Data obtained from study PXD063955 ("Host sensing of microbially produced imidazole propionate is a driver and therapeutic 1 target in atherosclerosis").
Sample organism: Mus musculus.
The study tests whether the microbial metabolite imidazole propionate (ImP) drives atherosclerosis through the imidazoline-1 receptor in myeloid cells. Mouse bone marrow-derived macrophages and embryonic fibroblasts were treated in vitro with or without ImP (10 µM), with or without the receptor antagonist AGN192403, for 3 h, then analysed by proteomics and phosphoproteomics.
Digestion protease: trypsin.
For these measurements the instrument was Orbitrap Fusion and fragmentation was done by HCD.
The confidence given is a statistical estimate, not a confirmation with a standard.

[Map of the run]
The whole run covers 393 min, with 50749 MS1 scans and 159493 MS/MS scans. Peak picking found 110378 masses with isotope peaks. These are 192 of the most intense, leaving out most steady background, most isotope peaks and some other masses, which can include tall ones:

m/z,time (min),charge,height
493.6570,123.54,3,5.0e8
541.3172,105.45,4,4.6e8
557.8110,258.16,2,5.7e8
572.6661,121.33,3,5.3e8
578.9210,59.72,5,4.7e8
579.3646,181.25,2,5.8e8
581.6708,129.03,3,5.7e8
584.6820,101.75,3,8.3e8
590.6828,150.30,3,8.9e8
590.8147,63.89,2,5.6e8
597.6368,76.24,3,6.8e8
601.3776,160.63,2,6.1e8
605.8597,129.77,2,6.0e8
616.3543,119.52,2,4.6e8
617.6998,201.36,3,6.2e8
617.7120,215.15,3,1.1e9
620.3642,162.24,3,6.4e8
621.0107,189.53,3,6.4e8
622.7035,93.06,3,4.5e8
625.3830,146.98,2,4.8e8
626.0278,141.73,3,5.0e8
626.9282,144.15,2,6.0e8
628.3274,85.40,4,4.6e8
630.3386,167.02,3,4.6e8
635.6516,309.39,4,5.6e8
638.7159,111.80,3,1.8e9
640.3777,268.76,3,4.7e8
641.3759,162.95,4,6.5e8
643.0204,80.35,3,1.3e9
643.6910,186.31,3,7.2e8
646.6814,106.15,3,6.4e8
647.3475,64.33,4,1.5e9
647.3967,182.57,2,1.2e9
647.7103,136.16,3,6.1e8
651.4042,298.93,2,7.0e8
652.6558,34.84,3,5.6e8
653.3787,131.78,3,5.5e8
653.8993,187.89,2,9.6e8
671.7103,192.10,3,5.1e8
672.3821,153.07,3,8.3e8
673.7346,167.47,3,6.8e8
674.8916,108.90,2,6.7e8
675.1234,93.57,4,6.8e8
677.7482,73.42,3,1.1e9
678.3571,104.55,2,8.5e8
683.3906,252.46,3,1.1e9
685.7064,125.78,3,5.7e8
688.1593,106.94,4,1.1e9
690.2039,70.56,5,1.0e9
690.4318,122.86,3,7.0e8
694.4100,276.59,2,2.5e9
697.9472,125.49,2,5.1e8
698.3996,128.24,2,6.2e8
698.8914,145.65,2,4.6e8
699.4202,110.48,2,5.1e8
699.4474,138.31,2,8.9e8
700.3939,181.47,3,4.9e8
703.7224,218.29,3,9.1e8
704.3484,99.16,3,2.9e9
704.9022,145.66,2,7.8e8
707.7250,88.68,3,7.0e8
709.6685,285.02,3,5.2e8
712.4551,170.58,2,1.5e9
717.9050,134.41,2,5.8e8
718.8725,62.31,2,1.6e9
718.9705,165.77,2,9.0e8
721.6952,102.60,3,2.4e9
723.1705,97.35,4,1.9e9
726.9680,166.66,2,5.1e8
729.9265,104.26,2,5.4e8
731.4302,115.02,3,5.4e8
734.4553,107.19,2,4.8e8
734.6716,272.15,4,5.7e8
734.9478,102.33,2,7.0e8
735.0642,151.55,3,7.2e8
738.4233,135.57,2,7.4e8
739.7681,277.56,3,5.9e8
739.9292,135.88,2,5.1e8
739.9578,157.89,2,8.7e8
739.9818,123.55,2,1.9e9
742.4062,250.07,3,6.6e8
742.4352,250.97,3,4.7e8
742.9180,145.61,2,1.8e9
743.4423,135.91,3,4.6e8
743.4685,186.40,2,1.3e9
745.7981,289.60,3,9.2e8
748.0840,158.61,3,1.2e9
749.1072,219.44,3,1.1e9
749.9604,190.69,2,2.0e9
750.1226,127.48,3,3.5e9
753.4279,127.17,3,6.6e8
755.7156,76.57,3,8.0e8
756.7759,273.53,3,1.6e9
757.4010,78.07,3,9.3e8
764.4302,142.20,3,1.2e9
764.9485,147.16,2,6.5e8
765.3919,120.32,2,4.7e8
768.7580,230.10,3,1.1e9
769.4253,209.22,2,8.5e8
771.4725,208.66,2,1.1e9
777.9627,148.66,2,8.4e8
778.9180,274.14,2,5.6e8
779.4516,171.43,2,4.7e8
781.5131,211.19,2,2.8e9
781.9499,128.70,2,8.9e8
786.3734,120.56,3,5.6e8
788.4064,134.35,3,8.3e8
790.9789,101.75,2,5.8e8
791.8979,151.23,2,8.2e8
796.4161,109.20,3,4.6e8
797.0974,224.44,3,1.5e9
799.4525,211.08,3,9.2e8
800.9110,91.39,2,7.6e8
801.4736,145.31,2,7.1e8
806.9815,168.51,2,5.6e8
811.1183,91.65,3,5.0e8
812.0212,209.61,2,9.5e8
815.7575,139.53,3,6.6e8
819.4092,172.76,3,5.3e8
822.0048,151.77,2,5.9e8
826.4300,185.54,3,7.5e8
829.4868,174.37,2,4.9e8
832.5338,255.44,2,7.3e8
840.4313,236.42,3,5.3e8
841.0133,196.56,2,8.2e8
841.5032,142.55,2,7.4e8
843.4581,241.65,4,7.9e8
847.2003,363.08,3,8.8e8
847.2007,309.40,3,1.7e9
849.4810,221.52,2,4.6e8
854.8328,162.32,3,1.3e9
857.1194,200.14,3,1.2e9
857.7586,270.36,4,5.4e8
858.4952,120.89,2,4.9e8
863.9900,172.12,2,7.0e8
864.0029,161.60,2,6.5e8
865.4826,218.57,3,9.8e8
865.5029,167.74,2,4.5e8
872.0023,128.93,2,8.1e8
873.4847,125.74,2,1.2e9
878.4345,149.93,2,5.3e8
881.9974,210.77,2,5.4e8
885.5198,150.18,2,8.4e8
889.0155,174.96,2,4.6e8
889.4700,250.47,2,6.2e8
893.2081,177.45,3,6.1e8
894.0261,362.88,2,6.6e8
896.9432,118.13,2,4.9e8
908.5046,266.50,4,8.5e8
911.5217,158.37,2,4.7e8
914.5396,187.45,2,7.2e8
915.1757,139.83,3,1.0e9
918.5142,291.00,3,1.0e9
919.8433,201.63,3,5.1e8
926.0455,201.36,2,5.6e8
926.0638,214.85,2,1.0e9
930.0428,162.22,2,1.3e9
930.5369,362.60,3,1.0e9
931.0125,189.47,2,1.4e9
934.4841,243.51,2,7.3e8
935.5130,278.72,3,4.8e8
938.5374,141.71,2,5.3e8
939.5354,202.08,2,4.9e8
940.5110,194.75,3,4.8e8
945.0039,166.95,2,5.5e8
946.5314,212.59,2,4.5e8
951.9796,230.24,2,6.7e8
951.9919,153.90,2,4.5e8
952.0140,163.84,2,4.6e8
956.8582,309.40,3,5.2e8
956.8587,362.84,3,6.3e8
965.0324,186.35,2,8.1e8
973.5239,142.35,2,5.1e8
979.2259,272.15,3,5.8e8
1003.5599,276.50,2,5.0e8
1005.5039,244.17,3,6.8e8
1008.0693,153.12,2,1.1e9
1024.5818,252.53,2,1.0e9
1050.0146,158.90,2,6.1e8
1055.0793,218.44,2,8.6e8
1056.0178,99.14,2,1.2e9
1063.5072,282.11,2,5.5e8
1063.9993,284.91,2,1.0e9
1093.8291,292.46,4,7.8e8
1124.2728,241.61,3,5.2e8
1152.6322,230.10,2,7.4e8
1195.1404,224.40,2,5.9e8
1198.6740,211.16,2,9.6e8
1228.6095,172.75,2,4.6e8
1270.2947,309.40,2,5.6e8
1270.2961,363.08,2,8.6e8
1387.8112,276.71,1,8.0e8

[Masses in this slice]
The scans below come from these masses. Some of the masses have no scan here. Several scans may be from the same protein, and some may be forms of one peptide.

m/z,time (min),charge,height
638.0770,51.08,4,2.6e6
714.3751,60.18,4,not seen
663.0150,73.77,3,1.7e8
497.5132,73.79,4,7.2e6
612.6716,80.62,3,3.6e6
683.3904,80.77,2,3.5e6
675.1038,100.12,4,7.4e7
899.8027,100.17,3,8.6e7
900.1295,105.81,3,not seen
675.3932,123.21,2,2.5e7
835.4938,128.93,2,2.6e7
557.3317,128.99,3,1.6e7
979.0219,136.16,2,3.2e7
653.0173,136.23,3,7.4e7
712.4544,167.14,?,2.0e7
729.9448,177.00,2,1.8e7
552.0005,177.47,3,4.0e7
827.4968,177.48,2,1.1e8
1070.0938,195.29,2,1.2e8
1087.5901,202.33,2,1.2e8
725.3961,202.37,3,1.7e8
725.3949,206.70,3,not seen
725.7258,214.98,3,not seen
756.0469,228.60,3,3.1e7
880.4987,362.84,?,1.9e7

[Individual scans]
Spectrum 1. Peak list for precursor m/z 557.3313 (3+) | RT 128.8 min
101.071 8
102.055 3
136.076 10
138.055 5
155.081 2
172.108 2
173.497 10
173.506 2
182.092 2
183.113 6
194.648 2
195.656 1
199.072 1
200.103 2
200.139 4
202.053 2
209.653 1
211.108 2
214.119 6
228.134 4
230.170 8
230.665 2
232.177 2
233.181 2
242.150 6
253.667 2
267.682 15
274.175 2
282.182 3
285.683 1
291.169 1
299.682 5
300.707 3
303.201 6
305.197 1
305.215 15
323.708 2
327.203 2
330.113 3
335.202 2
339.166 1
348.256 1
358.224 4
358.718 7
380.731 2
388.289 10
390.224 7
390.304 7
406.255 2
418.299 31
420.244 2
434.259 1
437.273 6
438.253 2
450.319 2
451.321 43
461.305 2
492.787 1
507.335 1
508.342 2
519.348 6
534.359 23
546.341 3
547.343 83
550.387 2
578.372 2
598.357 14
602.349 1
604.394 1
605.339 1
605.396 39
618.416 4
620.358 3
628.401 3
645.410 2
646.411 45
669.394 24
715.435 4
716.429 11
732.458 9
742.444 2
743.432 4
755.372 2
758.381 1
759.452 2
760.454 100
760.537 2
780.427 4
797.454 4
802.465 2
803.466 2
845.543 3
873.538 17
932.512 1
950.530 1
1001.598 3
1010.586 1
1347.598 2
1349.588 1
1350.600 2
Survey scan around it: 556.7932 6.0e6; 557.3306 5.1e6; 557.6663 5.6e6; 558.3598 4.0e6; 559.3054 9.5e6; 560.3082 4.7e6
Candidates, best first:
#1 [+304.2071]-LEVNLQAM[+15.9949]K[+304.2071], probability 99%
Source protein: Myosin-9 (Myh9, Q8VDD5)
What each peak is: 101.071 [immonium Q], 102.055 [immonium E], 172.108 [internal QA-CO], 200.103 [internal QA], 200.139 [internal NL-CO], 214.119 [internal VN], 228.134 [internal NL], 242.150 [internal LQ], 267.682 [y2-CH4SO 2+], 291.169 [y2-NH3 2+], 299.682 [y2 2+], 303.201 [y3-CH4SO 2+], 305.215 [whole tag], 327.203 [internal VNL], 335.202 [y3 2+], 390.304 [a1], 418.299 [b1], 451.321 [y1], 519.348 [a2], 534.359 [y2-CH4SO], 547.343 [b2], 598.357 [y2], 605.396 [y3-CH4SO], 618.416 [a3], 628.401 [b3-H2O], 646.411 [b3], 669.394 [y3], 732.458 [a4], 742.444 [b4-H2O], 743.432 [b4-NH3], 760.454 [b4], 780.427 [y4-NH3], 797.454 [y4], 845.543 [a5], 873.538 [b5], 1001.598 [b6]

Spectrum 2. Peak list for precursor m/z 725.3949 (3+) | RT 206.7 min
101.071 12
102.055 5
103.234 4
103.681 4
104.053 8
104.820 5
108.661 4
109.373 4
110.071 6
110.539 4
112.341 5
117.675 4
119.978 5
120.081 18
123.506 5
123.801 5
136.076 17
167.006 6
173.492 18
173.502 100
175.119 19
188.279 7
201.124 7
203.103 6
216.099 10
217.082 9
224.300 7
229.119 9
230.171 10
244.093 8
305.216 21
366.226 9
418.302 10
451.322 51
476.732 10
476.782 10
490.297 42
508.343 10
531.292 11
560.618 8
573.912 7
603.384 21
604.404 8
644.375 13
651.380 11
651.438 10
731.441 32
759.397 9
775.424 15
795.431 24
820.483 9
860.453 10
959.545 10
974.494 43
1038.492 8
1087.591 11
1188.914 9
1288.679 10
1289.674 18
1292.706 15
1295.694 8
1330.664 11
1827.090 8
Candidates, best first:
#1 [+304.2071]-ANLQIDQINTDLNLER, probability 99%
Source protein: Myosin-9 (Myh9, Q8VDD5)
What each peak is: 101.071 [immonium Q], 102.055 [immonium E], 175.119 [y1], 305.216 [whole tag], 490.297 [b2], 531.292 [y4], 603.384 [b3], 644.375 [y5], 731.441 [b4], 759.397 [y6], 860.453 [y7], 959.545 [b6], 974.494 [y8], 1087.591 [parent 2+], 1330.664 [y11]

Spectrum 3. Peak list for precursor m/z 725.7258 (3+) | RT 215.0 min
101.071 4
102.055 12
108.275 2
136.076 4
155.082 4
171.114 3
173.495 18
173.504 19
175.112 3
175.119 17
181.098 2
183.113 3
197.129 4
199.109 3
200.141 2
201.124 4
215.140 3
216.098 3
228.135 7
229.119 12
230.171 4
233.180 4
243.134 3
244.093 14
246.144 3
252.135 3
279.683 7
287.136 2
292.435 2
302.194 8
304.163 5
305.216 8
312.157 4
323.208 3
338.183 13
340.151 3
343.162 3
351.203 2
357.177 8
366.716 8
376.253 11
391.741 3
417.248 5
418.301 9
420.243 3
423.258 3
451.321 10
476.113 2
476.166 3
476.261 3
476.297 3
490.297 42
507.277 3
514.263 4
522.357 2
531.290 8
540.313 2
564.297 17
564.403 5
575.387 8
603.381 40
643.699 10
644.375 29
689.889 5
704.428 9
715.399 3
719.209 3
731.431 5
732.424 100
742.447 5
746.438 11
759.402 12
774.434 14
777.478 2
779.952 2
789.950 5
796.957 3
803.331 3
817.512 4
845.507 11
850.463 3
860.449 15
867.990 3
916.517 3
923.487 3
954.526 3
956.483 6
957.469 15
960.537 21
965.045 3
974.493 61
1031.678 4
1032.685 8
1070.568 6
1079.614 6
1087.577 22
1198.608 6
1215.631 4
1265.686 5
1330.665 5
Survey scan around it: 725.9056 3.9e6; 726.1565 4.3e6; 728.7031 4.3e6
Compared with scan 2, the neutral mass is about 0.99 Da heavier. The peaks in common include that scan's b3, y1, y4, y5, y6, y7, y8 and y11. Moved by the same mass: scan 2's b4 to 732.424, b6 to 960.537.
Candidates, best first:
#1 [+304.2071]-ANLQ[+0.9840]IDQINTDLNLER, probability 99%
Source protein: Myosin-9 (Myh9, Q8VDD5)
What each peak is: 101.071 [immonium Q], 102.055 [immonium E], 175.119 [y1], 200.141 [internal NL-CO], 201.124 [internal ID-CO], 215.140 [internal LQ[+0.9840]-CO], 216.098 [internal NT], 228.135 [internal NL], 229.119 [internal ID], 243.134 [internal LQ[+0.9840]], 244.093 [internal DQ], 287.136 [y2-NH3], 304.163 [y2], 305.216 [whole tag], 343.162 [internal DLN], 357.177 [internal NLQ[+0.9840]], 376.253 [b1], 417.248 [y3], 490.297 [b2], 514.263 [y4-NH3], 531.290 [y4], 575.387 [a3], 603.381 [b3], 644.375 [y5], 704.428 [a4], 715.399 [b4-NH3], 732.424 [b4], 759.402 [y6], 817.512 [a5], 845.507 [b5], 860.449 [y7], 956.483 [y8-H2O], 957.469 [y8-NH3], 960.537 [b6], 974.493 [y8], 1087.577 [y9], 1198.608 [y10-NH3], 1215.631 [y10], 1330.665 [y11]

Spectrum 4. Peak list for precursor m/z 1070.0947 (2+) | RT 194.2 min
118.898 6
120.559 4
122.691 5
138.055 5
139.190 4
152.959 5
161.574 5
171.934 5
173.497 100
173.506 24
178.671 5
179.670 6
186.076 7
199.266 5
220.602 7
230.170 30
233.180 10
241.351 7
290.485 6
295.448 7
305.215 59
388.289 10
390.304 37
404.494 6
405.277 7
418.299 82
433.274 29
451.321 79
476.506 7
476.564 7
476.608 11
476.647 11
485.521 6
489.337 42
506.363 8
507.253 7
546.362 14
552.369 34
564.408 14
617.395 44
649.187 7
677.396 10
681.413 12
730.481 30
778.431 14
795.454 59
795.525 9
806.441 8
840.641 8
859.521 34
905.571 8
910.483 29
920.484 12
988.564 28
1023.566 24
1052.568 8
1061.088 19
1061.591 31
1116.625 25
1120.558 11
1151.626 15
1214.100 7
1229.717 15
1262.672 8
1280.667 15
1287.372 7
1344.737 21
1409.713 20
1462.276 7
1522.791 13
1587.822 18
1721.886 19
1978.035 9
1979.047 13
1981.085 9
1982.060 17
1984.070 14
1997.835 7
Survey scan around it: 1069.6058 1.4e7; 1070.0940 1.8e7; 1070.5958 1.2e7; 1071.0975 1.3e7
Candidates, best first:
#1 [+304.2071]-IAQLEEQLDNETK[+304.2071], probability 99%
Source protein: Myosin-9 (Myh9, Q8VDD5)
What each peak is: 305.215 [whole tag], 390.304 [a1], 418.299 [b1], 451.321 [y1], 489.337 [b2], 552.369 [y2], 617.395 [b3], 681.413 [y3], 730.481 [b4], 778.431 [y4-NH3], 795.454 [y4], 859.521 [b5], 910.483 [y5], 988.564 [b6], 1023.566 [y6], 1061.088 [parent-H2O 2+], 1061.591 [parent-NH3 2+], 1116.625 [b7], 1151.626 [y7], 1229.717 [b8], 1280.667 [y8], 1344.737 [b9], 1409.713 [y9], 1522.791 [y10], 1587.822 [b11], 1721.886 [y12]
Another precursor seems to contribute: [+304.2071]-QIMENAEINNIIK[+304.2071], charge 2, m/z 1069.61; its peaks: 546.362 [b2], 564.408 [y2], 677.396 [b3], 806.441 [b4], 905.571 [y5], 920.484 [b5], 1120.558 [b7]

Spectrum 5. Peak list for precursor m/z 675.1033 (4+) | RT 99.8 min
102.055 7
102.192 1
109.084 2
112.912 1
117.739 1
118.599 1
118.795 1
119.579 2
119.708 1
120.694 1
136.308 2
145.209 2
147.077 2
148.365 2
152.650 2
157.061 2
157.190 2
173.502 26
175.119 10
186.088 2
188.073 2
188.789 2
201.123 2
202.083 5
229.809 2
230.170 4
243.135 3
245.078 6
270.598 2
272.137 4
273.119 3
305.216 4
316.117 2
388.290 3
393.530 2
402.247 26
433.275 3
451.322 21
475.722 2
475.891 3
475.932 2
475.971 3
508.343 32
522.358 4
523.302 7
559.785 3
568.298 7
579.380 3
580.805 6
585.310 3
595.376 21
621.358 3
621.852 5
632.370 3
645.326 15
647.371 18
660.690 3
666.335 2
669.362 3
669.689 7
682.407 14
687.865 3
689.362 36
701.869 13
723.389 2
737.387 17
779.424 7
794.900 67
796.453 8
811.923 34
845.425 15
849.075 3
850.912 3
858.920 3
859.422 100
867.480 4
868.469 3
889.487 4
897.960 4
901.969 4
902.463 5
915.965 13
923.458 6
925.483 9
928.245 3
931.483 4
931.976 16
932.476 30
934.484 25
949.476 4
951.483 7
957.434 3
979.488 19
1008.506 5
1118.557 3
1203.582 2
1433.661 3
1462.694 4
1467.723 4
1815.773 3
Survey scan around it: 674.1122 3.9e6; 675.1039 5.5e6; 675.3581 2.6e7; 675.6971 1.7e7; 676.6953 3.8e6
Candidates, best first:
#1 [+304.2071]-QAQQERDELADEIANSSGK[+304.2071], probability 99%
Source protein: Myosin-9 (Myh9, Q8VDD5)
What each peak is: 102.055 [immonium E], 186.088 [internal AN], 202.083 [internal NS], 243.135 [internal EL], 245.078 [internal DE], 272.137 [internal RD], 273.119 [internal ANS], 305.216 [whole tag], 316.117 [internal ADE], 433.275 [b1], 451.322 [y1], 508.343 [y2], 580.805 [b7 2+], 595.376 [y3], 632.370 [b3], 645.326 [b8 2+], 682.407 [y4], 701.869 [b9 2+], 737.387 [b10 2+], 779.424 [y5-NH3], 794.900 [b11 2+], 796.453 [y5], 850.912 [b12-NH3 2+], 859.422 [b12 2+], 915.965 [b13 2+], 951.483 [b14 2+], 1008.506 [b15 2+]

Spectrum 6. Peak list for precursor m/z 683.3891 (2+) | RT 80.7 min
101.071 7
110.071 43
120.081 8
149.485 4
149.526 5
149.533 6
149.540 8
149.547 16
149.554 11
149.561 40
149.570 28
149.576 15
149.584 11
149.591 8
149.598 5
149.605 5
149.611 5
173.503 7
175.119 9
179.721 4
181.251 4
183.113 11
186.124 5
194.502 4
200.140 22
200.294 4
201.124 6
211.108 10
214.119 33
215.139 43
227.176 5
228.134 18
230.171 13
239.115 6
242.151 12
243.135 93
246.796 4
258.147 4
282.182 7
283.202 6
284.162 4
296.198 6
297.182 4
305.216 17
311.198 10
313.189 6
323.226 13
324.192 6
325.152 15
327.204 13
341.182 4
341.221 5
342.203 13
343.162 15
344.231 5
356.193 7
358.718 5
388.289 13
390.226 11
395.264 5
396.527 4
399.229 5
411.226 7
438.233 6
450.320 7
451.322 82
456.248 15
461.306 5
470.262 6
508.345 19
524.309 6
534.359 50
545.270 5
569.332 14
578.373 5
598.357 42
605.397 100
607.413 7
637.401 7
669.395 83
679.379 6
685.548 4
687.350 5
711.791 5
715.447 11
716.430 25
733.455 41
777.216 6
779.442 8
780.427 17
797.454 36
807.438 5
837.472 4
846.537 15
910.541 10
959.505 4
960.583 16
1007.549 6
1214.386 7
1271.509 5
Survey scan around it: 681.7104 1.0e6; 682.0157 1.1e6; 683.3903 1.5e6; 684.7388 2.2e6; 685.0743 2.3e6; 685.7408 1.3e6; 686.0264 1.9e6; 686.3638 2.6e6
Compared with scan 1, this peptide measures about 304.21 Da lighter. The peaks in common include scan 1's y1, y2, y3 and y4. Shifted by that mass: that scan's b2 to 243.135, b3 to 342.203, b4 to 456.248, b5 to 569.332.
Candidates, best first:
#1 LEVNLQAM[+15.9949]K[+304.2071], probability 99%
Source protein: Myosin-9 (Myh9, Q8VDD5)
What each peak is: 101.071 [immonium Q], 215.139 [a2], 243.135 [b2], 305.216 [whole tag], 313.189 [internal LQA], 324.192 [b3-H2O], 325.152 [internal EVN-H2O], 327.204 [internal VNL], 342.203 [b3], 343.162 [internal EVN], 356.193 [internal NLQ], 399.229 [y4 2+], 438.233 [b4-H2O], 451.322 [y1], 456.248 [b4], 534.359 [y2-CH4SO], 569.332 [b5], 598.357 [y2], 605.397 [y3-CH4SO], 669.395 [y3], 679.379 [b6-H2O], 733.455 [y4-CH4SO], 779.442 [y4-H2O], 780.427 [y4-NH3], 797.454 [y4], 846.537 [y5-CH4SO], 910.541 [y5], 960.583 [y6-CH4SO], 1007.549 [y6-NH3]

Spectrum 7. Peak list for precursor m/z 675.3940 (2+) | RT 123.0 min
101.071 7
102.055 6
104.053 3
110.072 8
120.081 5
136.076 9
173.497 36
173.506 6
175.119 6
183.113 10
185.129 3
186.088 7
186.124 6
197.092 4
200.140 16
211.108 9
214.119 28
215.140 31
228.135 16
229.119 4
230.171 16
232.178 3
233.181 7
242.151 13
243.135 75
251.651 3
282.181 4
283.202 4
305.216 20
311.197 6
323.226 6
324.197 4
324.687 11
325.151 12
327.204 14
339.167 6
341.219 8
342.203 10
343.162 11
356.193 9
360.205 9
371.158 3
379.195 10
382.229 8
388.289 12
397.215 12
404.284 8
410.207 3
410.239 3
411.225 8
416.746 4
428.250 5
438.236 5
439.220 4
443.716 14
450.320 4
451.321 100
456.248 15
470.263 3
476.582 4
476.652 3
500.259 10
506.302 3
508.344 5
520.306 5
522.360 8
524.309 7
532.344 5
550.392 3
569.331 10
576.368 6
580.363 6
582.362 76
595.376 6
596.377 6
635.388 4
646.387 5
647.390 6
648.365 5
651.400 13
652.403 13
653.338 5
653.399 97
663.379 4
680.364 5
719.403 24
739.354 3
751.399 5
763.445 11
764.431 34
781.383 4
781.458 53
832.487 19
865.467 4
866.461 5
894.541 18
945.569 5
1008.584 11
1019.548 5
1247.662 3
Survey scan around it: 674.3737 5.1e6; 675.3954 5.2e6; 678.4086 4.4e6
Relative to scan 6, the neutral mass is about 15.99 Da lighter. The peaks in common include that scan's b2, b3, b4, b5 and y1. Moved by the same mass: that scan's y2 to 582.362, y3 to 653.399, y4 to 781.458, y5 to 894.541.
Candidates, best first:
#1 LEVNLQAMK[+304.2071], probability 99%
Source protein: Myosin-9 (Myh9, Q8VDD5)
What each peak is: 101.071 [immonium Q], 102.055 [immonium E], 104.053 [immonium M], 186.124 [internal VN-CO], 200.140 [internal NL-CO], 211.108 [internal EV-H2O], 214.119 [internal VN], 215.140 [a2], 228.135 [internal NL], 229.119 [internal EV], 242.151 [internal LQ], 243.135 [b2], 305.216 [whole tag], 325.151 [internal EVN-H2O], 327.204 [internal VNL], 342.203 [b3], 343.162 [internal EVN], 356.193 [internal NLQ], 428.250 [a4], 438.236 [b4-H2O], 439.220 [b4-NH3], 451.321 [y1], 456.248 [b4], 569.331 [b5], 582.362 [y2], 635.388 [y3-H2O], 653.399 [y3], 680.364 [b6-NH3], 751.399 [b7-NH3], 763.445 [y4-H2O], 764.431 [y4-NH3], 781.458 [y4], 894.541 [y5], 1008.584 [y6]

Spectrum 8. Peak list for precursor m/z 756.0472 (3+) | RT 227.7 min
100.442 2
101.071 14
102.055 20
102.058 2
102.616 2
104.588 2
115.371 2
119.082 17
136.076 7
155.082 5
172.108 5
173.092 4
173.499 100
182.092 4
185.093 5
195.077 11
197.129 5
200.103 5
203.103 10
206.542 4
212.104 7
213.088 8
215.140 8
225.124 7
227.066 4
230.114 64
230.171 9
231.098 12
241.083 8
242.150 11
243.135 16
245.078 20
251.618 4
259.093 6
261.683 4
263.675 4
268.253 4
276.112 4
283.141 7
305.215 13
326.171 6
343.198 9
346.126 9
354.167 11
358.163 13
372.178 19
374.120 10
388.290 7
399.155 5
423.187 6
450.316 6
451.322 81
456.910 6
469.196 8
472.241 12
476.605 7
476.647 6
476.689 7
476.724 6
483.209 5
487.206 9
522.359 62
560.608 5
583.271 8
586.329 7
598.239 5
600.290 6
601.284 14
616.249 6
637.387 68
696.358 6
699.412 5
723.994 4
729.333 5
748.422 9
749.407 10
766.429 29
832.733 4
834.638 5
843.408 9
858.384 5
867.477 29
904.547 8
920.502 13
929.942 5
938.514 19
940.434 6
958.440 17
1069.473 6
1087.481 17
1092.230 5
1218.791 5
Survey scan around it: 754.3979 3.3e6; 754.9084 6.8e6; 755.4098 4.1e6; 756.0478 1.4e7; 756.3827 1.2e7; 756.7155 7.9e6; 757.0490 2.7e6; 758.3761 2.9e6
Candidates, best first:
#1 TQLEELEDELQATEDAK[+304.2071], probability 99%
Source protein: Myosin-9 (Myh9, Q8VDD5) (or a close relative)
What each peak is: 101.071 [immonium Q], 102.055 [immonium E], 155.082 [internal AT-H2O], 172.108 [internal QA-CO], 173.092 [internal AT], 200.103 [internal QA], 203.103 [internal TE-CO], 212.104 [b2-H2O], 213.088 [b2-NH3], 215.140 [internal LE-CO], 225.124 [internal LE-H2O], 227.066 [internal ED-H2O], 230.114 [b2], 231.098 [internal TE], 241.083 [internal EE-H2O], 242.150 [internal QL], 243.135 [internal LE], 245.078 [internal ED], 259.093 [internal EE], 261.683 [y2 2+], 305.215 [whole tag], 326.171 [b3-NH3], 343.198 [b3], 346.126 [internal TED], 354.167 [internal LEE-H2O], 358.163 [internal LED], 372.178 [internal LEE], 374.120 [internal EDE], 451.322 [y1], 472.241 [b4], 487.206 [internal ELED], 522.359 [y2], 583.271 [b5-H2O], 601.284 [b5], 637.387 [y3], 696.358 [b6-H2O], 748.422 [y4-H2O], 749.407 [y4-NH3], 766.429 [y4], 843.408 [b7], 867.477 [y5], 920.502 [y6-H2O], 938.514 [y6], 940.434 [b8-H2O], 958.440 [b8], 1069.473 [b9-H2O], 1087.481 [b9]

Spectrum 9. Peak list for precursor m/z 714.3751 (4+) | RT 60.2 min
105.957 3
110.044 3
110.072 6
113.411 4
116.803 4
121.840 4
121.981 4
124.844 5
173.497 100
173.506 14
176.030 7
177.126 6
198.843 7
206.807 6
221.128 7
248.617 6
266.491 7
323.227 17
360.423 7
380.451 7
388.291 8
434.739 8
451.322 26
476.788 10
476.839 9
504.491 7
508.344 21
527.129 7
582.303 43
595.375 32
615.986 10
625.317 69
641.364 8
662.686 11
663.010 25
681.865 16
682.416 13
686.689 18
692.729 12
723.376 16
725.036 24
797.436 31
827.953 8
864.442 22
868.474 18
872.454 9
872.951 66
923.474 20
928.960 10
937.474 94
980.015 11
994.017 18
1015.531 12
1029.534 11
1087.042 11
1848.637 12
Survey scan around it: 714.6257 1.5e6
Against scan 5, this peptide measures about 157.09 Da heavier. Shared peaks include that scan's y1, y2 and y3. Shifted by that mass, divided by the ion's charge: that scan's b15 2+ to 1087.042 (b16 2+ here).
Candidates, best first:
#1 [+304.2071]-RQAQQERDELADEIAN[+0.9840]SSGK[+304.2071], probability 90%
Source protein: Myosin-9 (Myh9, Q8VDD5)
What each peak is: 434.739 [y6 2+], 451.322 [y1], 508.344 [y2], 582.303 [b12 3+], 595.375 [y3], 625.317 [b13 3+], 663.010 [b14 3+], 686.689 [b15 3+], 723.376 [b9 2+], 725.036 [b16 3+], 797.436 [y5], 864.442 [b12-NH3 2+], 868.474 [y6], 872.951 [b12 2+], 928.960 [b13-NH3 2+], 937.474 [b13 2+], 994.017 [b14 2+], 1029.534 [b15 2+], 1087.042 [b16 2+]

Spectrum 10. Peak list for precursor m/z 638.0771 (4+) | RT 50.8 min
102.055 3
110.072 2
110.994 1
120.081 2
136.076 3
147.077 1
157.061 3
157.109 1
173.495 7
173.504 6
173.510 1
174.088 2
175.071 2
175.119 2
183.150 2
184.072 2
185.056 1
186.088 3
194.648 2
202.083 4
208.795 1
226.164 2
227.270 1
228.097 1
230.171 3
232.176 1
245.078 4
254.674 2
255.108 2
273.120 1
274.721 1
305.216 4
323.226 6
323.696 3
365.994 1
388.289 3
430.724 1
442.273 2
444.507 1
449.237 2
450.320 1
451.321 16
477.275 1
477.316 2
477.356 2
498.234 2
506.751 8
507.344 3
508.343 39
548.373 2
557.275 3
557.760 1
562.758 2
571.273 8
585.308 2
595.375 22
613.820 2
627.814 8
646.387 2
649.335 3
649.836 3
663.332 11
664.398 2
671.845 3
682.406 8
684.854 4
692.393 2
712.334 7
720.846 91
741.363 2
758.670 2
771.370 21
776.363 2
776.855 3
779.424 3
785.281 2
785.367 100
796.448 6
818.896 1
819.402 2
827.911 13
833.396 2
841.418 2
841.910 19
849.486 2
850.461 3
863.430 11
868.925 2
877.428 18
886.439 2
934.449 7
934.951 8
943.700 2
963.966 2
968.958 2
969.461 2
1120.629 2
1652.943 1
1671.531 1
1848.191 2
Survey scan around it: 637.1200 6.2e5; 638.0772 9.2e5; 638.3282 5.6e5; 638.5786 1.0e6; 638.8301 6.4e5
Compared with scan 5, this peptide measures about 148.10 Da lighter. Recurring here: scan 5's y1, y2, y3, y4 and y5. Shifted by that mass, divided by the ion's charge: scan 5's b7 2+ to 506.751 (b8 2+ here), b8 2+ to 571.273 (b9 2+ here), b9 2+ to 627.814 (b10 2+ here), b10 2+ to 663.332 (b11 2+ here), b11 2+ to 720.846 (b12 2+ here).
Candidates, best first:
#1 RQAQQERDELADEIANSSGK[+304.2071], probability 99%
Source protein: Myosin-9 (Myh9, Q8VDD5)
What each peak is: 102.055 [immonium E], 147.077 [internal SS-CO], 157.061 [internal SS-H2O], 174.088 [internal NS-CO], 175.071 [internal SS], 184.072 [internal NS-H2O], 186.088 [internal AN], 202.083 [internal NS], 226.164 [y1 2+], 245.078 [internal DE], 254.674 [y2 2+], 255.108 [internal ANS-H2O], 273.120 [internal ANS], 305.216 [whole tag], 449.237 [b7 2+], 451.321 [y1], 498.234 [b8-NH3 2+], 506.751 [b8 2+], 508.343 [y2], 562.758 [b9-NH3 2+], 571.273 [b9 2+], 595.375 [y3], 627.814 [b10 2+], 663.332 [b11 2+], 664.398 [y4-H2O], 682.406 [y4], 712.334 [b12-NH3 2+], 720.846 [b12 2+], 741.363 [b6], 776.363 [b13-H2O 2+], 776.855 [b13-NH3 2+], 779.424 [y5-NH3], 785.367 [b13 2+], 796.448 [y5], 833.396 [b14-NH3 2+], 841.910 [b14 2+], 850.461 [y6-NH3], 877.428 [b15 2+], 934.449 [b16 2+], 934.951 [b16 2+ isotope], 968.958 [b17-H2O 2+], 969.461 [b17-NH3 2+]

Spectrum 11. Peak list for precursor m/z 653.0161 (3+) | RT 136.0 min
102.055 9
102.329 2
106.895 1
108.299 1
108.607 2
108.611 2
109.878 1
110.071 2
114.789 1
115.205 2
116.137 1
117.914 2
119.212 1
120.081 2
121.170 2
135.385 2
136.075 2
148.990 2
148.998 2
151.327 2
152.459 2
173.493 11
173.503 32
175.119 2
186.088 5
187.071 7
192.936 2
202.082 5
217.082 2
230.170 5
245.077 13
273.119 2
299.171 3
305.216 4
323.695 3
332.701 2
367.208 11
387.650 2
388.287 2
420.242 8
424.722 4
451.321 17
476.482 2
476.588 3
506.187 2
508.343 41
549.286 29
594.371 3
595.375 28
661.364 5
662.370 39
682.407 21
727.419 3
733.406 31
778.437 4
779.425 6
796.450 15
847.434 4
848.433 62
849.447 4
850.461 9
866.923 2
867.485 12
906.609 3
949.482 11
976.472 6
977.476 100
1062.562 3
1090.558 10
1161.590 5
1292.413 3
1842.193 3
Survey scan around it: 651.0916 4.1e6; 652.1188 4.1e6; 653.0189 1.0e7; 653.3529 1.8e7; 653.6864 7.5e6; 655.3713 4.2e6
Compared with scan 10, this peptide measures about 592.25 Da lighter. Shared peaks include that scan's y1, y2, y3, y4 and y5.
Candidates, best first:
#1 [+304.2071]-DELADEIANSSGK[+304.2071], probability 99%
Source protein: Myosin-9 (Myh9, Q8VDD5)
What each peak is: 102.055 [immonium E], 186.088 [internal AN], 187.071 [internal AD], 202.082 [internal NS], 217.082 [internal DE-CO], 245.077 [internal DE], 273.119 [internal ANS], 299.171 [internal IAN], 305.216 [whole tag], 332.701 [y4-H2O 2+], 420.242 [b1], 451.321 [y1], 508.343 [y2], 549.286 [b2], 595.375 [y3], 662.370 [b3], 682.407 [y4], 733.406 [b4], 778.437 [y5-H2O], 779.425 [y5-NH3], 796.450 [y5], 848.433 [b5], 850.461 [y6-NH3], 867.485 [y6], 949.482 [a6], 977.476 [b6], 1062.562 [a7], 1090.558 [b7], 1161.590 [b8]

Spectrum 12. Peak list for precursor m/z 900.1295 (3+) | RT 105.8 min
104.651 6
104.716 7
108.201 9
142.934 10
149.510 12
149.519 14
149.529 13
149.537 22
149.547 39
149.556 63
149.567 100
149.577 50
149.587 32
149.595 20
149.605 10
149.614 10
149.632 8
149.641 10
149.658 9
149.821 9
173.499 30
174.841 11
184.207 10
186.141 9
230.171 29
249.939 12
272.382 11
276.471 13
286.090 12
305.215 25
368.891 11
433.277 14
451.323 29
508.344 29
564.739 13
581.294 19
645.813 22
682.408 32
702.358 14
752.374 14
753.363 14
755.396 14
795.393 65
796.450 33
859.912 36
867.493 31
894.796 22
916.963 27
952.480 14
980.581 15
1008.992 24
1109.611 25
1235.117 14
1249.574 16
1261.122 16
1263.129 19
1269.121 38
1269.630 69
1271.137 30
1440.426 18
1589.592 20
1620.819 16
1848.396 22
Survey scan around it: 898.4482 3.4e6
Against scan 5, this peptide measures about 0.98 Da heavier. Recurring here: that scan's b1, y1, y2, y4 and y5. Shifted by that mass, divided by the ion's charge: scan 5's b7 2+ to 581.294, b8 2+ to 645.813, b9 2+ to 702.358, b11 2+ to 795.393, b12 2+ to 859.912.
Candidates, best first:
#1 [+304.2071]-QAQQ[+0.9840]ERDELADEIANSSGK[+304.2071], probability 55%
#2 [+304.2071]-QAQ[+0.9840]QERDELADEIANSSGK[+304.2071], probability 35%
Localization is not certain.
Source protein: Myosin-9 (Myh9, Q8VDD5)
What each peak is, taking the likeliest candidate: 305.215 [whole tag], 433.277 [b1], 451.323 [y1], 508.344 [y2], 581.294 [b7 2+], 645.813 [b8 2+], 682.408 [y4], 702.358 [b9 2+], 795.393 [b11 2+], 796.450 [y5], 859.912 [b12 2+], 867.493 [y6], 980.581 [y7], 1008.992 [b15 2+], 1109.611 [y8]

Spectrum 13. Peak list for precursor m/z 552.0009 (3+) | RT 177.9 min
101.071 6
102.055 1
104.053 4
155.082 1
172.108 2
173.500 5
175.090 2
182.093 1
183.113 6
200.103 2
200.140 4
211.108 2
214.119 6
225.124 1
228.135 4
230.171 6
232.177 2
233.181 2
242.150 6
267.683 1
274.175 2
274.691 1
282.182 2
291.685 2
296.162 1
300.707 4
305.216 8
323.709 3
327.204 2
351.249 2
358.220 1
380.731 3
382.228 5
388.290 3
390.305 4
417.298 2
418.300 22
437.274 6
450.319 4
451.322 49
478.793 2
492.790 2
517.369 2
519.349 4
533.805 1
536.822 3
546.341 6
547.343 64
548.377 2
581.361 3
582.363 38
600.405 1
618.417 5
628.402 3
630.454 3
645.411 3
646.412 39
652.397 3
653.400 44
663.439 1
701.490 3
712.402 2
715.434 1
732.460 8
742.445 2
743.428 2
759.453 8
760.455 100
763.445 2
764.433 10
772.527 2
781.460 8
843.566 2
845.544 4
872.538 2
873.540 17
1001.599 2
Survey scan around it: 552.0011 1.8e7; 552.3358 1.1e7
Against scan 7, the neutral mass is about 304.21 Da heavier. Recurring here: scan 7's y1, y2, y3 and y4. Shifted by that mass: that scan's b2 to 547.343, b3 to 646.412, b4 to 760.455, b5 to 873.540.
Candidates, best first:
#1 [+304.2071]-LEVNLQAMK[+304.2071], probability 99%
Source protein: Myosin-9 (Myh9, Q8VDD5)
What each peak is: 101.071 [immonium Q], 102.055 [immonium E], 104.053 [immonium M], 172.108 [internal QA-CO], 200.103 [internal QA], 200.140 [internal NL-CO], 214.119 [internal VN], 228.135 [internal NL], 242.150 [internal LQ], 291.685 [y2 2+], 305.216 [whole tag], 327.204 [y3 2+], 390.305 [a1], 418.300 [b1], 451.322 [y1], 519.349 [a2], 547.343 [b2], 582.363 [y2], 618.417 [a3], 628.402 [b3-H2O], 646.412 [b3], 653.400 [y3], 732.460 [a4], 742.445 [b4-H2O], 743.428 [b4-NH3], 760.455 [b4], 763.445 [y4-H2O], 764.433 [y4-NH3], 781.460 [y4], 845.544 [a5], 873.540 [b5], 1001.599 [b6]

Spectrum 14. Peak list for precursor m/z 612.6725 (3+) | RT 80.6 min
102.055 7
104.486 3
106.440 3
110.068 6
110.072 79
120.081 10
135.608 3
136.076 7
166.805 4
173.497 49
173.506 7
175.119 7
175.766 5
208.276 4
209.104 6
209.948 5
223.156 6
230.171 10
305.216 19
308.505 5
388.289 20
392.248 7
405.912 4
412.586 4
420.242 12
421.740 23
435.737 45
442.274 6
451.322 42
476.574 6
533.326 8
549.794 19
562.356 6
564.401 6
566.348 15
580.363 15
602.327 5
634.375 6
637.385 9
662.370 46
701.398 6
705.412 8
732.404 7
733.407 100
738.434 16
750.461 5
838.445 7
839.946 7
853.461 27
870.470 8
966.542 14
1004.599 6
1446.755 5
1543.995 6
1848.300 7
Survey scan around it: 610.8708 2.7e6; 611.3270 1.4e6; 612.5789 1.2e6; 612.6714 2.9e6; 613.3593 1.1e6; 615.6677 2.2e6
Candidates, best first:
#1 [+304.2071]-DLEAHIDTAN[+0.9840]K[+304.2071], probability 99%
Source protein: Myosin-9 (Myh9, Q8VDD5)
What each peak is: 102.055 [immonium E], 110.072 [immonium H], 209.104 [internal AH], 305.216 [whole tag], 392.248 [a1], 420.242 [b1], 435.737 [b5 2+], 451.322 [y1], 533.326 [b2], 549.794 [b7 2+], 566.348 [y2], 634.375 [a3], 637.385 [y3], 662.370 [b3], 705.412 [a4], 733.407 [b4], 738.434 [y4], 853.461 [y5], 870.470 [b5], 966.542 [y6]

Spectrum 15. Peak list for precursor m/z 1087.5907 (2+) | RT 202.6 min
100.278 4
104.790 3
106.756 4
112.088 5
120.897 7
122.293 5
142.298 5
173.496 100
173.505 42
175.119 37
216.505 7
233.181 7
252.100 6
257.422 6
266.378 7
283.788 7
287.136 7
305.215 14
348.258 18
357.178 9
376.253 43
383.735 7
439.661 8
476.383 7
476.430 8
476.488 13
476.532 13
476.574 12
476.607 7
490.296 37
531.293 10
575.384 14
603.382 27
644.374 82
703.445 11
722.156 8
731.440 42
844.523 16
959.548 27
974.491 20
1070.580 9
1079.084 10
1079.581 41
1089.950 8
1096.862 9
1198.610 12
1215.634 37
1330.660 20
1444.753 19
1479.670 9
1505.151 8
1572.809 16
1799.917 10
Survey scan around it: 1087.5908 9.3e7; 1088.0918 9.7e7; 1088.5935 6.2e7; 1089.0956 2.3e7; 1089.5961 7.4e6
Same neutral mass as scan 2, in a different charge state, but 4 min earlier. The peaks in common include scan 2's b3, b4, b6, y1, y4, y5, y8 and y11.
Candidates, best first:
#1 [+304.2071]-ANLQIDQINTDLNLER, probability 99%
Source protein: Myosin-9 (Myh9, Q8VDD5)
What each peak is: 112.088 [immonium R-NH3], 175.119 [y1], 287.136 [y2-NH3], 305.215 [whole tag], 348.258 [a1], 357.178 [internal QID], 376.253 [b1], 490.296 [b2], 531.293 [y4], 575.384 [a3], 603.382 [b3], 644.374 [y5], 703.445 [a4], 731.440 [b4], 844.523 [b5], 959.548 [b6], 974.491 [y8], 1070.580 [b7-NH3], 1079.084 [parent-NH3 2+], 1198.610 [y10-NH3], 1215.634 [y10], 1330.660 [y11]

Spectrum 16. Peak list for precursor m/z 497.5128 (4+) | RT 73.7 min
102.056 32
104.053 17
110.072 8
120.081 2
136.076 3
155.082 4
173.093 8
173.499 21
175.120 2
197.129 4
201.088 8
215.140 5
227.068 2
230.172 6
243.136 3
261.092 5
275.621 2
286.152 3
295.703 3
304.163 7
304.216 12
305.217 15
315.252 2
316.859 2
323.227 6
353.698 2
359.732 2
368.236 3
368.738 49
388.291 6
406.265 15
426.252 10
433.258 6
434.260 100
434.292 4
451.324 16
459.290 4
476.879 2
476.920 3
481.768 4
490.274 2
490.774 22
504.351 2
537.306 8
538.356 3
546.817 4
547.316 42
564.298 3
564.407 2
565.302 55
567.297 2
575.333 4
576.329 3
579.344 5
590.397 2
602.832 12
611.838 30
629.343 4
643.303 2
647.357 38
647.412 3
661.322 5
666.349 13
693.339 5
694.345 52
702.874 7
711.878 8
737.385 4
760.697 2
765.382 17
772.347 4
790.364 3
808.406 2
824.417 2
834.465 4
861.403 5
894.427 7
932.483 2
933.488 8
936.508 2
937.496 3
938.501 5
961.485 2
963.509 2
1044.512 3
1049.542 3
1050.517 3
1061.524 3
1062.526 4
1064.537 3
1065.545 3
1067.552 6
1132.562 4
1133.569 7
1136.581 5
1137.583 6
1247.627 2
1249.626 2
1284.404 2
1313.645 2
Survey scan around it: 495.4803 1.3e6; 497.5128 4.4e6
Candidates, best first:
#1 [+304.2071]-EMEAELEDERK[+304.2071], probability 99%
Source protein: Myosin-9 (Myh9, Q8VDD5)
What each peak is: 102.056 [immonium E], 104.053 [immonium M], 173.093 [internal EA-CO], 201.088 [internal EA], 215.140 [internal EL-CO], 243.136 [internal EL], 261.092 [internal ME], 286.152 [internal ER], 295.703 [y2-NH3 2+], 304.216 [y2 2+], 305.217 [whole tag], 359.732 [y3-H2O 2+], 368.738 [y3 2+], 406.265 [a1], 426.252 [y4 2+], 434.260 [b1], 434.292 [y1-NH3], 451.324 [y1], 481.768 [y5-H2O 2+], 490.774 [y5 2+], 537.306 [a2], 547.316 [y6 2+], 565.302 [b2], 590.397 [y2-NH3], 602.832 [y7-H2O 2+], 611.838 [y7 2+], 647.357 [y8 2+], 666.349 [a3], 694.345 [b3], 702.874 [y9-H2O 2+], 711.878 [y9 2+], 737.385 [a4], 765.382 [b4], 834.465 [y4-NH3], 894.427 [b5], 963.509 [y5-NH3]

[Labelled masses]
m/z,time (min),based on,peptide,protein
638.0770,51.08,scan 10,RQAQQERDELADEIANSSGK[+304.2071],Myh9
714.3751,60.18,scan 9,[+304.2071]-RQAQQERDELADEIAN[+0.9840]SSGK[+304.2071],Myh9
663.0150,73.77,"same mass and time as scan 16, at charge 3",[+304.2071]-EMEAELEDERK[+304.2071],Myh9
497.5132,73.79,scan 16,[+304.2071]-EMEAELEDERK[+304.2071],Myh9
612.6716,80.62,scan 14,[+304.2071]-DLEAHIDTAN[+0.9840]K[+304.2071],Myh9
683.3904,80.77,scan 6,LEVNLQAM[+15.9949]K[+304.2071],Myh9
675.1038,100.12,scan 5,[+304.2071]-QAQQERDELADEIANSSGK[+304.2071],Myh9
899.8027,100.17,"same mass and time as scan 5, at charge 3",[+304.2071]-QAQQERDELADEIANSSGK[+304.2071],Myh9
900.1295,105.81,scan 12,[+304.2071]-QAQQ[+0.9840]ERDELADEIANSSGK[+304.2071] (site uncertain),Myh9
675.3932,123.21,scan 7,LEVNLQAMK[+304.2071],Myh9
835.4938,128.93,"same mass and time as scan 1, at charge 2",[+304.2071]-LEVNLQAM[+15.9949]K[+304.2071],Myh9
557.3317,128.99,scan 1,[+304.2071]-LEVNLQAM[+15.9949]K[+304.2071],Myh9
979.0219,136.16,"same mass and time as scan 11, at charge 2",[+304.2071]-DELADEIANSSGK[+304.2071],Myh9
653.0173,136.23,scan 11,[+304.2071]-DELADEIANSSGK[+304.2071],Myh9
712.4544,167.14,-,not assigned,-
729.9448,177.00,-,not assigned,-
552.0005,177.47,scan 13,[+304.2071]-LEVNLQAMK[+304.2071],Myh9
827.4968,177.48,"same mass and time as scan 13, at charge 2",[+304.2071]-LEVNLQAMK[+304.2071],Myh9
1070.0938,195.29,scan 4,[+304.2071]-IAQLEEQLDNETK[+304.2071],Myh9
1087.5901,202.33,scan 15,[+304.2071]-ANLQIDQINTDLNLER,Myh9
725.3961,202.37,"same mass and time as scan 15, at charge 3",[+304.2071]-ANLQIDQINTDLNLER,Myh9
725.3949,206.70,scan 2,[+304.2071]-ANLQIDQINTDLNLER,Myh9
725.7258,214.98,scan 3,[+304.2071]-ANLQ[+0.9840]IDQINTDLNLER,Myh9
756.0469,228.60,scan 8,TQLEELEDELQATEDAK[+304.2071],Myh9 (or a close relative)
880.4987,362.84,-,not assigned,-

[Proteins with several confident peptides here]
- Scans 1, 2, 3, 4, 5, 6, 7, 8, 9, 10, 11, 12, 13, 14, 15 and 16: 9 peptides of Myosin-9 (Myh9, Q8VDD5). These scans cover residues 1539-1555, 1558-1566, 1593-1603, 1621-1631, 1697-1716, 1755-1770 and 1816-1828 of its 1960 residues. 1 of the peptides could also come from a close relative.